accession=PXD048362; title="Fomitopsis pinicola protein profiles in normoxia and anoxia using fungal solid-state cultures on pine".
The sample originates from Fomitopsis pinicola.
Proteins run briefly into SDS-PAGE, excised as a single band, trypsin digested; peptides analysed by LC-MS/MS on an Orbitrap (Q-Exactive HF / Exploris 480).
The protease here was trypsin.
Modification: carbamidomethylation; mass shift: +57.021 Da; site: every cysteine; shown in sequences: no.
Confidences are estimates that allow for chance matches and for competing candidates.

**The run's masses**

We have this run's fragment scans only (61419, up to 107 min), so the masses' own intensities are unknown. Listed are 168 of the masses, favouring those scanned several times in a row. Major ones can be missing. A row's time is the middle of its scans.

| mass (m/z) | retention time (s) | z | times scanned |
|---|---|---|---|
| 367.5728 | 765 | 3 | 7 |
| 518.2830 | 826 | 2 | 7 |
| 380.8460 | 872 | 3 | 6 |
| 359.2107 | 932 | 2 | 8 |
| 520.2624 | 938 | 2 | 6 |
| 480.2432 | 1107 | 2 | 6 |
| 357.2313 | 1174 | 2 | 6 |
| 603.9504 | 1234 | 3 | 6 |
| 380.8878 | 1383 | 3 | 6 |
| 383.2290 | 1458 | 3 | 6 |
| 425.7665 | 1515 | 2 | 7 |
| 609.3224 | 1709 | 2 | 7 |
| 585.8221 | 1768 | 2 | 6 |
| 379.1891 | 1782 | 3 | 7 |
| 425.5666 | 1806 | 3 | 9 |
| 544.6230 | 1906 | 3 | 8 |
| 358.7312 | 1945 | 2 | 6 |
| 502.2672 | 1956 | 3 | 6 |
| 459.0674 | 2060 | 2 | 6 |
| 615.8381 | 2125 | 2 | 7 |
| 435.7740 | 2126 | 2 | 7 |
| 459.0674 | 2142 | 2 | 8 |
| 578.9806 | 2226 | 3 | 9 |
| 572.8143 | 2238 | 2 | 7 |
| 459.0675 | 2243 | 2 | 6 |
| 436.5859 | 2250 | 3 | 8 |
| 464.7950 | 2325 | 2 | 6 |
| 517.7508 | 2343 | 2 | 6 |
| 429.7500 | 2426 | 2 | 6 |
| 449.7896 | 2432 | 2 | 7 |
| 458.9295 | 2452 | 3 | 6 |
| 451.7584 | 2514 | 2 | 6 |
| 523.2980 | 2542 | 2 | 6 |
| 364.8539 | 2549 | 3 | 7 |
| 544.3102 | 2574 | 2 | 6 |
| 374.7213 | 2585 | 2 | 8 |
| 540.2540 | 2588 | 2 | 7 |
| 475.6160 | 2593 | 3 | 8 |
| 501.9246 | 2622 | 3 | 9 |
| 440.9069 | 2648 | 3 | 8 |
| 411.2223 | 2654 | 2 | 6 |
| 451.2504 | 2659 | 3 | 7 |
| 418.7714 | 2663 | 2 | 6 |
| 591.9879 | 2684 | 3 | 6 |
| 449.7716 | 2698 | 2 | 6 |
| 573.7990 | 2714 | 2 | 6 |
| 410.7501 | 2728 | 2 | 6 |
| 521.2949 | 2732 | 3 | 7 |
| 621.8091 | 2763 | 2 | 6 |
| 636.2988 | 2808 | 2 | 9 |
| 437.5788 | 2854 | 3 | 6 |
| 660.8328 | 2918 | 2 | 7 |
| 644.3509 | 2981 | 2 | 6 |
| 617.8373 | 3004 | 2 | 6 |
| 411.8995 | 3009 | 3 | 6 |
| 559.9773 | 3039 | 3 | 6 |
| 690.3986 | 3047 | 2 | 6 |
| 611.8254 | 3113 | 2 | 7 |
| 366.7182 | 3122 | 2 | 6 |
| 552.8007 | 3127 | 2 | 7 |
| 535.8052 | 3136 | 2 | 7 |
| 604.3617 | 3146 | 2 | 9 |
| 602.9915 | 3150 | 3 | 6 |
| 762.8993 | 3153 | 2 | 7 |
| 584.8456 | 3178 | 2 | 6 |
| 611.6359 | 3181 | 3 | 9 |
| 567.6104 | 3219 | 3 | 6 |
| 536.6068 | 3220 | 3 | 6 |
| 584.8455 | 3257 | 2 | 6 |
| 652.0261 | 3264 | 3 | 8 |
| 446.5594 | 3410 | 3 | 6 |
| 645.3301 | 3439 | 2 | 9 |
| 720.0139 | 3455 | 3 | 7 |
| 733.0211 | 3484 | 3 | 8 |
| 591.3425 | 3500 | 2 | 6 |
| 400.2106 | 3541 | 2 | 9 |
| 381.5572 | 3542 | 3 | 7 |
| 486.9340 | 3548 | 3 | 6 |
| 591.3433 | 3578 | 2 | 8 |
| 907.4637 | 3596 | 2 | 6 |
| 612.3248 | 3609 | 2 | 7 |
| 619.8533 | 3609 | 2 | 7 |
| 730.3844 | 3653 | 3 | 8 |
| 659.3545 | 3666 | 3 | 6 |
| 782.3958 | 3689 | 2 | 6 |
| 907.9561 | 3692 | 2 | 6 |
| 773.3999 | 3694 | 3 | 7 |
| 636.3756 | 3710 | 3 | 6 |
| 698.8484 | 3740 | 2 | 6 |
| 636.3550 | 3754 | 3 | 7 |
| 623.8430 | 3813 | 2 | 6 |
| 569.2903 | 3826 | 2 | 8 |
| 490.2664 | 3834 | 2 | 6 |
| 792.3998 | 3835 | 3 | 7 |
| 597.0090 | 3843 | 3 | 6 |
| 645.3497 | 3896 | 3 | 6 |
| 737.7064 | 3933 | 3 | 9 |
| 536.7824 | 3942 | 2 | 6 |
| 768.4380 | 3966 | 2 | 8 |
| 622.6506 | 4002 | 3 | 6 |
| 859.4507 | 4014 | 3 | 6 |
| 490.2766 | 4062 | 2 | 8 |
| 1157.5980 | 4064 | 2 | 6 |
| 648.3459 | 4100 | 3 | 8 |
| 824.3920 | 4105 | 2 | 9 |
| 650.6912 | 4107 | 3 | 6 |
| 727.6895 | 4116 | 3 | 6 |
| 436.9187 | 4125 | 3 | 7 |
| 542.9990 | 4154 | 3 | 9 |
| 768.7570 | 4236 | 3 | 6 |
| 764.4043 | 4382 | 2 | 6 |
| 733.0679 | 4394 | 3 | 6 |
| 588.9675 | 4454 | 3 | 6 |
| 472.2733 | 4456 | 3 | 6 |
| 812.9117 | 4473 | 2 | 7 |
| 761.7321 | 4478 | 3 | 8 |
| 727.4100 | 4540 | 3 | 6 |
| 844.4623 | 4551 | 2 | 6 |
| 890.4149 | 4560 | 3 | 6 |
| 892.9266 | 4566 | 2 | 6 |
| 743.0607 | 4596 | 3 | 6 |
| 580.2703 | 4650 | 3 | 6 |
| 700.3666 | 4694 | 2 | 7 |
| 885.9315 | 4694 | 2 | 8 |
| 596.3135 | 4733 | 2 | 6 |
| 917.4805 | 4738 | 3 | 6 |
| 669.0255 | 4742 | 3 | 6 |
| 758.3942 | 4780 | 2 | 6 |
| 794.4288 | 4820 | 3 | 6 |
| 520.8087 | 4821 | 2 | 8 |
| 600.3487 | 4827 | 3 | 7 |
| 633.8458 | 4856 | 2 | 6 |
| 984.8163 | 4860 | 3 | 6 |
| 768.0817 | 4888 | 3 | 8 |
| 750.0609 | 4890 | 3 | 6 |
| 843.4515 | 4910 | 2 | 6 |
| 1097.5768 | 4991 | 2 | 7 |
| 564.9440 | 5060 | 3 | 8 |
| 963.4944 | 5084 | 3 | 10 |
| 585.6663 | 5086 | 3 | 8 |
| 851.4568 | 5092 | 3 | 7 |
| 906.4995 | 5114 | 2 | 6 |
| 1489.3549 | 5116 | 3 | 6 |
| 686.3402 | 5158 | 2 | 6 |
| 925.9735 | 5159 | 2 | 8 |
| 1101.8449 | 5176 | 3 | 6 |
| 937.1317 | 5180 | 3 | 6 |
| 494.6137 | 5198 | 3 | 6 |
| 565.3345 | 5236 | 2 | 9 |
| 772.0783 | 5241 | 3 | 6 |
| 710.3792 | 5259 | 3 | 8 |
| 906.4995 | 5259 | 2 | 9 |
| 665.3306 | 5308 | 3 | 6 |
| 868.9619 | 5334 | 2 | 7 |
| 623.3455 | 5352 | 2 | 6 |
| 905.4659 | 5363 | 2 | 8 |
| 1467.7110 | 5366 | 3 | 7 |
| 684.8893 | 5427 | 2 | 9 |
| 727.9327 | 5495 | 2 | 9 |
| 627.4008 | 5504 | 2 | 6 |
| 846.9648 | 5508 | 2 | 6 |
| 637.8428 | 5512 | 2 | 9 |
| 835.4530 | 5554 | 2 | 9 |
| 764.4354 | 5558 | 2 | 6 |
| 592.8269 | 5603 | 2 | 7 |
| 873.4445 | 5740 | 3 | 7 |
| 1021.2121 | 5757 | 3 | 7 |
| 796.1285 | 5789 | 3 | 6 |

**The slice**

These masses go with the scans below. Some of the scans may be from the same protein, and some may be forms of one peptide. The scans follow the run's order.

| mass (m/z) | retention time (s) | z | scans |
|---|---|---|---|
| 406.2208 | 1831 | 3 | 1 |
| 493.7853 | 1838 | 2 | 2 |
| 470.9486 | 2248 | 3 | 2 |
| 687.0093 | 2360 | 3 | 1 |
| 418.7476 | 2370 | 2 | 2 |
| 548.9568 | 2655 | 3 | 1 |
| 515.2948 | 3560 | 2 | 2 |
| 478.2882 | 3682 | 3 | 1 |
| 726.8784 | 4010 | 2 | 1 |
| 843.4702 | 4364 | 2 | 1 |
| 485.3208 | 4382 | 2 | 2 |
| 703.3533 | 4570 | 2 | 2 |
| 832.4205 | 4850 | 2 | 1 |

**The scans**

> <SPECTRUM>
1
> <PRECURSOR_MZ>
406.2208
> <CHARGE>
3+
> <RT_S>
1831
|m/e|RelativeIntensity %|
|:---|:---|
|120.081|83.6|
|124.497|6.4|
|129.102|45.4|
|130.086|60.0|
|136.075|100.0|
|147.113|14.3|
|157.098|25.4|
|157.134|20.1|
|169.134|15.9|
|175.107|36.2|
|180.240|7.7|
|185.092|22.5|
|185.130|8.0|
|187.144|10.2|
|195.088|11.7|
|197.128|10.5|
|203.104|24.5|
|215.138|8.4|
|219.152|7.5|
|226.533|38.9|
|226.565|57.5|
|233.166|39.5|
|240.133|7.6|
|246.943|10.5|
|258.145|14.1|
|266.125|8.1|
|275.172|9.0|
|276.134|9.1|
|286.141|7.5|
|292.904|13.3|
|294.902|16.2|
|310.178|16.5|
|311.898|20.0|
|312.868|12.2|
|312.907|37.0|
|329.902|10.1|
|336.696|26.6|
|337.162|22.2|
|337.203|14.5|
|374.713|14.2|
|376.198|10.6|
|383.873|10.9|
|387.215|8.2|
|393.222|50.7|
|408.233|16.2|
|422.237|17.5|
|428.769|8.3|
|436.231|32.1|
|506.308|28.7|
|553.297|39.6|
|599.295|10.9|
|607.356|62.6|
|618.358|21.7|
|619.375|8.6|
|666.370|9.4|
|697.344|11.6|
Peak assignments:
- 147.113: y1 +K
- 275.172: y2 +Q
- 422.237: y3 +F
- 618.358: y5 +PV
- 195.088: b2 +HG
- 266.125: b3 +A
- 337.162: b4 +A
- 436.231: b5 +V
- 599.295: b6 +Y
- 129.102: y1-H2O
- 130.086: y1-NH3
- 258.145: y2-NH3
- 408.233: a5
- 120.081: imm F
- 136.075: imm Y
Ranking:
- HGAAVYPVFQK: 99%

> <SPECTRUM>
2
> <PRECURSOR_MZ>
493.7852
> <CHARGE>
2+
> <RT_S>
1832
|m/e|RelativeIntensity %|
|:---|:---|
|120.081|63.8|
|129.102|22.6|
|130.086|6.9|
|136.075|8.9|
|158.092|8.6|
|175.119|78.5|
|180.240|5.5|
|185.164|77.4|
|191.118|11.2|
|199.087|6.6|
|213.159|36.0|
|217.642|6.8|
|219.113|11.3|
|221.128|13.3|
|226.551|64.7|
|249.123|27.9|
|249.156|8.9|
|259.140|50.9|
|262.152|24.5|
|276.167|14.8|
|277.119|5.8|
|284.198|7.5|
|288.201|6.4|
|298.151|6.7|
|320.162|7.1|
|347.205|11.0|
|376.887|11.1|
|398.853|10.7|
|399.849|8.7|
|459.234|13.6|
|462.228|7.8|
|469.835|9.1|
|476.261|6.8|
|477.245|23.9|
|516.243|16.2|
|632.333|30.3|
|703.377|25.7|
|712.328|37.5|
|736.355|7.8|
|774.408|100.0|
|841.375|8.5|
Peak assignments:
- 175.119: y1 +R
- 276.167: y2 +T
- 347.205: y3 +A
- 462.228: y4 +D
- 632.333: y6 +GL
- 703.377: y7 +A
- 774.408: y8 +A
- 213.159: b2 +VI
- 284.198: b3 +A
- 158.092: y1-NH3
- 259.140: y2-NH3
- 185.164: a2
Ranking:
- VIAAGLDATR: 99%

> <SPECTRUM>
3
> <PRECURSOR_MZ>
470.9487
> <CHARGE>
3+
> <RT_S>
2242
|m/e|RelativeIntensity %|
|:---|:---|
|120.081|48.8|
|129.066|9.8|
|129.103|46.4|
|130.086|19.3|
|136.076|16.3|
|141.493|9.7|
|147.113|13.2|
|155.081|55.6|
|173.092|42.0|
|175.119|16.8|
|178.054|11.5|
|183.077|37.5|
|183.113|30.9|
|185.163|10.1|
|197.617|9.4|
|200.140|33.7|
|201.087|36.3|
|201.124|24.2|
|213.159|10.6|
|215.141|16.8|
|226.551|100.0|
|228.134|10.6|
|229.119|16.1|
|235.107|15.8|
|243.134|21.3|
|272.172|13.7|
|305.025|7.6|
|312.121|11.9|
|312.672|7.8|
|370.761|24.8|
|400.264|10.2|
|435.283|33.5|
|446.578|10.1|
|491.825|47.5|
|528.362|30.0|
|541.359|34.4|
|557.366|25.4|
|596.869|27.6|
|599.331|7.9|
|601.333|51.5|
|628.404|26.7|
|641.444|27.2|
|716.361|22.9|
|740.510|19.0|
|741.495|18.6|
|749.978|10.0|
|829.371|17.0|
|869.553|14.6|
Peak assignments:
- 175.119: y1 +R
- 272.172: y2 +P
- 400.264: y3 +K
- 528.362: y4 +K
- 641.444: y5 +L
- 740.510: y6 +V
- 370.761: y6^2
- 869.553: y7 +E
- 435.283: y7^2
- 491.825: y8^2 +L
- 541.359: y9^2 +V
- 201.087: b2 +EA
- 596.869: y10-H2O^2
- 183.077: b2-H2O
- 312.121: b3-H2O
- 173.092: a2
Ranking:
- EAEVLEVLKKPR: 99%

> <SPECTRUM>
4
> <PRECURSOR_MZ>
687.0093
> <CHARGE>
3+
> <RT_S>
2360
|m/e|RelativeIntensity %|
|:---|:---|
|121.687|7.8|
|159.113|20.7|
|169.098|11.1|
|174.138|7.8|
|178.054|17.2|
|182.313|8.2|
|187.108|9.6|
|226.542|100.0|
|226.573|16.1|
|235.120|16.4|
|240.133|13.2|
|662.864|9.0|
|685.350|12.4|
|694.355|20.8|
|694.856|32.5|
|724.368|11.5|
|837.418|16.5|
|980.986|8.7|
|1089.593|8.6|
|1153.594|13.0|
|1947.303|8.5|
Peak assignments:
- 724.368: y6
- 1153.594: y10
- 694.355: y12^2 +PH
- 187.108: b2 +VS
- 1089.593: y10-CH4SO
- 685.350: y12-H2O^2
- 169.098: b2-H2O
- 240.133: b3-H2O
- 159.113: a2
- 694.856: y12^2 13C
Ranking:
- VSAEGLDPHTTQVSTIM(+15.99)TR: 60%

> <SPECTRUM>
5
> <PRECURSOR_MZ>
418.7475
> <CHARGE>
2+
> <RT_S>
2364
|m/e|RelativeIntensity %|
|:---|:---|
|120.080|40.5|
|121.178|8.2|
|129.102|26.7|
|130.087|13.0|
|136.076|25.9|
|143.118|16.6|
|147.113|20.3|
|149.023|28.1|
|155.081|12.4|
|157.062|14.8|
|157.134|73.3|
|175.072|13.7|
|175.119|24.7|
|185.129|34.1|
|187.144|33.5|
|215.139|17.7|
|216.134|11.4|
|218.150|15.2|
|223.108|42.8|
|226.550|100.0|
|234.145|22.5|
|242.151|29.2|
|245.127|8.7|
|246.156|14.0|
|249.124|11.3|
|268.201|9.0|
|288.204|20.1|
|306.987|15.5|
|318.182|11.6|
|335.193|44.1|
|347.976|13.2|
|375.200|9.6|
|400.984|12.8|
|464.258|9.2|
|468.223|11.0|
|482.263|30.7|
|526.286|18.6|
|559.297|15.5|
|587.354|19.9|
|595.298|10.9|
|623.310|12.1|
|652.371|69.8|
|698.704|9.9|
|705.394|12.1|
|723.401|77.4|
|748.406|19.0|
Peak assignments:
- 147.113: y1 +K
- 234.145: y2 +S
- 335.193: y3 +T
- 482.263: y4 +F
- 652.371: y6 +GI
- 723.401: y7 +A
- 185.129: b2 +IA
- 242.151: b3 +G
- 129.102: y1-H2O
- 130.087: y1-NH3
- 216.134: y2-H2O
- 464.258: y4-H2O
- 705.394: y7-H2O
- 157.134: a2
- 249.124: internal FT
- 318.182: internal GIF
- 120.080: imm F
Ranking:
- IAGIFTSK: 99%

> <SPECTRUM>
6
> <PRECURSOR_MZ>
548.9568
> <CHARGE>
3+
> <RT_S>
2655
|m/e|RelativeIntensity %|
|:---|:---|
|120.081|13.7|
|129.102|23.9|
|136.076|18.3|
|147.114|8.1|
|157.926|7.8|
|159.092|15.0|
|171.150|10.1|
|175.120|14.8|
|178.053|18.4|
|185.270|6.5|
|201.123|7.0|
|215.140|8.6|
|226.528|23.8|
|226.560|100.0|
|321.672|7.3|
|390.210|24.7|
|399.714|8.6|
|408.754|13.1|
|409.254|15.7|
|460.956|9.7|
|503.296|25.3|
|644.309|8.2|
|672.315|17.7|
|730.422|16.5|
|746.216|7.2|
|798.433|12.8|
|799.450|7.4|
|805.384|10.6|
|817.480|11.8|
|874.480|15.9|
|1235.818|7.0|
Peak assignments:
- 175.120: y1 +R
- 390.210: y3 +SQ
- 503.296: y4 +I
- 730.422: y7 +GGL
- 874.480: y9 +GS
- 672.315: b6
- 799.450: y8-H2O
Ranking:
- DKEDLAVGSGGLISQR: 90%

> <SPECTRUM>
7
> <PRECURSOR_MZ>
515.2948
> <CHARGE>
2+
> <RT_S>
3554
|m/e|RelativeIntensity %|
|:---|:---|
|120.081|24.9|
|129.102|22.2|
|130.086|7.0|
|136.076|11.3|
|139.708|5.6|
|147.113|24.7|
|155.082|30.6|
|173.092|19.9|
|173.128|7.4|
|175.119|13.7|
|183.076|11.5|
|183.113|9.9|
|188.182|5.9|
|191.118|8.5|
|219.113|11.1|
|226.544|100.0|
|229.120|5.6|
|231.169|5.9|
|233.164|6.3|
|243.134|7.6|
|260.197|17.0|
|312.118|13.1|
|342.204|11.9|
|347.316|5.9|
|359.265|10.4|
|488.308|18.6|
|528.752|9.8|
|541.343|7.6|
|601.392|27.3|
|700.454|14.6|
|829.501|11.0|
Against scan 3, this peptide measures about 381.25 Da lighter. Shifted by that mass: that scan's y4 to 147.113 (y1 here), y5 to 260.197 (y2 here), y6 to 359.265 (y3 here), y7 to 488.308 (y4 here).
Peak assignments:
- 147.113: y1 +K
- 260.197: y2 +L
- 359.265: y3 +V
- 488.308: y4 +E
- 601.392: y5 +L
- 700.454: y6 +V
- 829.501: y7 +E
- 129.102: y1-H2O
- 130.086: y1-NH3
- 183.076: b2-H2O
- 312.118: b3-H2O
- 173.092: a2
- 342.204: internal EVL
Ranking:
- EAEVLEVLK: 99%

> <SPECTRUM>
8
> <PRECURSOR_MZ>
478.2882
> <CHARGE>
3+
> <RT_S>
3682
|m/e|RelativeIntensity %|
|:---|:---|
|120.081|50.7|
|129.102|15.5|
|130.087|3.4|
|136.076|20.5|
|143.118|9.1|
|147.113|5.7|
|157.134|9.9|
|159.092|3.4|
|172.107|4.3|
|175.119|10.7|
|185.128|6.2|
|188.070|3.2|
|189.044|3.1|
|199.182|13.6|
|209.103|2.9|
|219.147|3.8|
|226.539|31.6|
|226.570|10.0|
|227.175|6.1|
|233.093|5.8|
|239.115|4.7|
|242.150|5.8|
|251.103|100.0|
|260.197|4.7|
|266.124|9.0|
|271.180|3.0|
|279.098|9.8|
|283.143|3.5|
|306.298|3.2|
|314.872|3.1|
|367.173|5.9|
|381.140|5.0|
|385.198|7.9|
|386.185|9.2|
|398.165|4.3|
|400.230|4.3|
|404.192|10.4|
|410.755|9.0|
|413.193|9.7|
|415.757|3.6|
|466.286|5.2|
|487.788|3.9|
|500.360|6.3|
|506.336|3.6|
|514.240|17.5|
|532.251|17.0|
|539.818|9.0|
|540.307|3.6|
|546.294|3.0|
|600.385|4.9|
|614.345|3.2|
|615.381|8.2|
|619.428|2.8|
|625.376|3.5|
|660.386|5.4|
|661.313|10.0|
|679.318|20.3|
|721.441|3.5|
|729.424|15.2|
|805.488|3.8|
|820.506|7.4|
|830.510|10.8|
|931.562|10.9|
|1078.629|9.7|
Against scan 5, the neutral mass is about 596.36 Da heavier. Shared peaks include scan 5's b2 and b3. Moved by the same mass: that scan's y2 to 830.510 (y7 here), y3 to 931.562 (y8 here), y4 to 1078.629 (y9 here).
Peak assignments:
- 175.119: y1 +R
- 500.360: y4 +IVL
- 615.381: y5 +D
- 830.510: y7 +SK
- 415.757: y7^2
- 931.562: y8 +T
- 466.286: y8^2
- 1078.629: y9 +F
- 539.818: y9^2
- 660.386: y12^2 +AGI
- 185.128: b2 +IA
- 242.150: b3 +G
- 271.180: y2-NH3
- 157.134: a2
- 120.081: imm F
Ranking:
- IAGIFTSKDIVLR: 99%

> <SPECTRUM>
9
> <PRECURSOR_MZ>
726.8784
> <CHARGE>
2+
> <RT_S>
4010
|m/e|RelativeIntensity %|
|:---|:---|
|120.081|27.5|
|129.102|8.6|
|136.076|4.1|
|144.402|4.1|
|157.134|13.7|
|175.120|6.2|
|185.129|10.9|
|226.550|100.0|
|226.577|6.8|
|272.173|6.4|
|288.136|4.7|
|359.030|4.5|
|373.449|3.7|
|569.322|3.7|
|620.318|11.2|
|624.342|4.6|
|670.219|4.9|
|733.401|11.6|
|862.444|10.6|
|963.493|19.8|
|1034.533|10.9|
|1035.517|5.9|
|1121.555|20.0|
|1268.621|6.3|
Peak assignments:
- 175.120: y1 +R
- 272.173: y2 +P
- 620.318: y5 +GYQ
- 733.401: y6 +L
- 862.444: y7 +E
- 963.493: y8 +T
- 1034.533: y9 +A
- 1121.555: y10 +S
- 1268.621: y11 +F
- 185.129: b2 +AL
- 1035.517: b10-H2O
- 157.134: a2
- 120.081: imm F
- 136.076: imm Y
Ranking:
- ALFSATELGYQPR: 99%

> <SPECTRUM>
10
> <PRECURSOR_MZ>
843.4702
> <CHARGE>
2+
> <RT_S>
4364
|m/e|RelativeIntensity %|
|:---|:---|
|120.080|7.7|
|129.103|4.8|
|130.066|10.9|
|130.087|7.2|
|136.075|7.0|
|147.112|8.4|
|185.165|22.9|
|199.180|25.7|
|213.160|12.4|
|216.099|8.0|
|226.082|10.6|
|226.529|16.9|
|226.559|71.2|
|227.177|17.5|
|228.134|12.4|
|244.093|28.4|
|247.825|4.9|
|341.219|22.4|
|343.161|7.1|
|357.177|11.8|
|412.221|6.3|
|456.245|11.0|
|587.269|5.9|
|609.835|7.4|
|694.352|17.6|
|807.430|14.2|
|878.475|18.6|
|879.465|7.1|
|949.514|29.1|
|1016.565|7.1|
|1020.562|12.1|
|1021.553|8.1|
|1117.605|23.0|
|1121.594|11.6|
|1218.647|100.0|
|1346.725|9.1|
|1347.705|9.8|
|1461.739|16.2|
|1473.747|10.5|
Peak assignments:
- 147.112: y1 +K
- 1016.565: y9
- 1117.605: y10 +T
- 213.160: b2 +IV
- 341.219: b3 +Q
- 456.245: b4 +D
- 129.103: y1-H2O
- 130.087: y1-NH3
- 185.165: a2
Ranking:
- IVQDITEDQGLTLLK: 90%
Further peaks fit a co-eluting peptide: IINEPTAAAIAYGLDR [z=2] - b2 227.177, y6 694.352, y7 807.430, y8 878.475, y9 949.514, y11 1121.594, y12 1218.647, y14 1461.739

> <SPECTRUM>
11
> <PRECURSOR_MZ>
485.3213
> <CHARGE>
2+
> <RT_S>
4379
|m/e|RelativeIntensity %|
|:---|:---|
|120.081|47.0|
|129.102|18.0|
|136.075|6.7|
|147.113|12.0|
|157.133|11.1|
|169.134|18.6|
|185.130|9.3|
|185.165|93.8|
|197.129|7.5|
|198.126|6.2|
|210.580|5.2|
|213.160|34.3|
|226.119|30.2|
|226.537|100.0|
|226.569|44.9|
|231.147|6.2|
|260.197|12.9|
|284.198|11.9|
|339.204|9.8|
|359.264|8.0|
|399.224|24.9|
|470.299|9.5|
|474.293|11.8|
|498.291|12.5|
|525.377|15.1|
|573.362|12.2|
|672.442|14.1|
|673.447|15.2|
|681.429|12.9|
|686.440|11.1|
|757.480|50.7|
Peak assignments:
- 147.113: y1 +K
- 260.197: y2 +L
- 359.264: y3 +V
- 474.293: y4 +D
- 573.362: y5 +V
- 686.440: y6 +I
- 757.480: y7 +A
- 213.160: b2 +LV
- 284.198: b3 +A
- 129.102: y1-H2O
- 185.165: a2
- 399.224: internal AIVD
Ranking:
- LVAIVDVLK: 99%

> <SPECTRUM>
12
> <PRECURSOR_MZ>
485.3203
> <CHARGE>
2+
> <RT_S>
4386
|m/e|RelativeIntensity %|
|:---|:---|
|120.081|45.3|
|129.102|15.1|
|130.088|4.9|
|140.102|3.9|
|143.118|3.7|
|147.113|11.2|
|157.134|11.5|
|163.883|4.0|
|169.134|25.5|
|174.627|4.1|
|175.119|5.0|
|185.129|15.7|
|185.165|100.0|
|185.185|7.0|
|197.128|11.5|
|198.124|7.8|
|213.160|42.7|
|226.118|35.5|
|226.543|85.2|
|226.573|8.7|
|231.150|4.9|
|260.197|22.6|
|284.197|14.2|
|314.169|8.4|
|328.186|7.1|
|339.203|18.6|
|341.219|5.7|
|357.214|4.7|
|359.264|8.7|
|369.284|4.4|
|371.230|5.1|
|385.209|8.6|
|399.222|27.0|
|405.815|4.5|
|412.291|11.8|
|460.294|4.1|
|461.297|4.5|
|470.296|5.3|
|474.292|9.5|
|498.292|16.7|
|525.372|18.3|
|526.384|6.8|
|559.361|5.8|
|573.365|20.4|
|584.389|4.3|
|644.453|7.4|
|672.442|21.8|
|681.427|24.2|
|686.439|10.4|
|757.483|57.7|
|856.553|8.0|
The same precursor as scan 11 and at about the same time. The peaks in common include scan 11's b3, y1, y2, y3, y4, y5, y6 and y7.
Peak assignments:
- 147.113: y1 +K
- 260.197: y2 +L
- 359.264: y3 +V
- 474.292: y4 +D
- 573.365: y5 +V
- 686.439: y6 +I
- 757.483: y7 +A
- 856.553: y8 +V
- 213.160: b2 +LV
- 284.197: b3 +A
- 129.102: y1-H2O
- 130.088: y1-NH3
- 185.165: a2
- 314.169: internal VDV
- 328.186: internal IVD
- 399.222: internal AIVD
Ranking:
- LVAIVDVLK: 99%

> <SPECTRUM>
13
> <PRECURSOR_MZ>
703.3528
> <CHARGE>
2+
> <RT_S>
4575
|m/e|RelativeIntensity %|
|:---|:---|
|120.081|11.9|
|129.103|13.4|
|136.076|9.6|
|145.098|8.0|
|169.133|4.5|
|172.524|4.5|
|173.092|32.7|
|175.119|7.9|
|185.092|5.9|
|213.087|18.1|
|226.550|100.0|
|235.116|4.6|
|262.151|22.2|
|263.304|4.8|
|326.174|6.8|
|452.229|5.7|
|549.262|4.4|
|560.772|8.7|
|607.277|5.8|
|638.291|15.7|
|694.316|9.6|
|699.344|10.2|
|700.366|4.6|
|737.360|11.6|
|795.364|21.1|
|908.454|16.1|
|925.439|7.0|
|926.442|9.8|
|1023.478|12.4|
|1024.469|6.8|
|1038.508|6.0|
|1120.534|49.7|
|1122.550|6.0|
Peak assignments:
- 175.119: y1 +R
- 262.151: y2 +S
- 607.277: y5 +VMD
- 694.316: y6 +S
- 795.364: y7 +T
- 908.454: y8 +L
- 1023.478: y9 +D
- 1120.534: y10 +P
- 560.772: y10^2
- 173.092: b2 +TA
- 145.098: a2
- 185.092: internal PD-CO
- 213.087: internal PD
Ranking:
- TALPDLTSVMDSR: 99%

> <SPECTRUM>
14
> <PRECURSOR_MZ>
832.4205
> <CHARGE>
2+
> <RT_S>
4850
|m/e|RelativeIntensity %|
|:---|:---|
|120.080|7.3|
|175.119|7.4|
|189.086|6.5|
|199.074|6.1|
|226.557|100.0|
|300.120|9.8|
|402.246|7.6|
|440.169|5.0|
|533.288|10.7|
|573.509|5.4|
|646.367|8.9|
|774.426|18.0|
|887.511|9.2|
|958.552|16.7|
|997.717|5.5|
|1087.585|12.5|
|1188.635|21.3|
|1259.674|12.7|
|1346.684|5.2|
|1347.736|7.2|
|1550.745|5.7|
Peak assignments:
- 175.119: y1 +R
- 402.246: y3 +VQ
- 533.288: y4 +M
- 646.367: y5 +L
- 774.426: y6 +Q
- 887.511: y7 +L
- 958.552: y8 +A
- 1087.585: y9 +E
- 1188.635: y10 +T
- 1259.674: y11 +A
- 1346.684: y12 +S
- 199.074: b2-H2O
- 300.120: b3-H2O
- 189.086: a2
Ranking:
- DTTSATEALQLMVQR: 99%

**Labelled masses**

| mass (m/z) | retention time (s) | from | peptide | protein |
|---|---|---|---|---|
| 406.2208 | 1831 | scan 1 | HGAAVYPVFQK | coproporphyrinogen oxidase (S8FAB7) |
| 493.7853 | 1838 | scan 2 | VIAAGLDATR | CBS-domain-containing protein (S8E6X9) |
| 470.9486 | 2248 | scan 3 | EAEVLEVLKKPR | coproporphyrinogen oxidase (S8FAB7) |
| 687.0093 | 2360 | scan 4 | VSAEGLDPHTTQVSTIM(+15.99)TR (uncertain) | CBS-domain-containing protein (S8E6X9), if the peptide is right |
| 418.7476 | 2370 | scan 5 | IAGIFTSK | CBS-domain-containing protein (S8E6X9) |
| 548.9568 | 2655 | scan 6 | DKEDLAVGSGGLISQR | Xylanolytic transcriptional activator regulatory domain-containing protein (S8F6I0) |
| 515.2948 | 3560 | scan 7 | EAEVLEVLK | coproporphyrinogen oxidase (S8FAB7) |
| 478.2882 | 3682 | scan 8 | IAGIFTSKDIVLR | CBS-domain-containing protein (S8E6X9) |
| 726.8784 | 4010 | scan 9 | ALFSATELGYQPR | Xylanolytic transcriptional activator regulatory domain-containing protein (S8F6I0) |
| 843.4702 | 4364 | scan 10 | IVQDITEDQGLTLLK | Xylanolytic transcriptional activator regulatory domain-containing protein (S8F6I0) |
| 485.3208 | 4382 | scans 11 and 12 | LVAIVDVLK | CBS-domain-containing protein (S8E6X9) |
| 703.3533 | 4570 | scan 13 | TALPDLTSVMDSR | CBS-domain-containing protein (S8E6X9) |
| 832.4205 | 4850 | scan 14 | DTTSATEALQLMVQR | CBS-domain-containing protein (S8E6X9) |

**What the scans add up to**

- Scans 1, 3 and 7: 3 peptides of coproporphyrinogen oxidase (FOMPIDRAFT_1025739, S8FAB7, Fomitopsis schrenkii). These scans cover residues 193-203 and 348-359 of its 364 residues.
- Scans 2, 5, 8, 11, 12, 13 and 14: 6 peptides of CBS-domain-containing protein (FOMPIDRAFT_1024352, S8E6X9, Fomitopsis schrenkii). These scans cover residues 187-201, 277-289, 335-357 and 401-409 of its 716 residues. Scan 4 may belong here too.
- Scans 6, 9 and 10: 3 peptides of Xylanolytic transcriptional activator regulatory domain-containing protein (FOMPIDRAFT_127432, S8F6I0, Fomitopsis schrenkii). These scans cover residues 77-92, 408-422 and 433-445 of its 695 residues.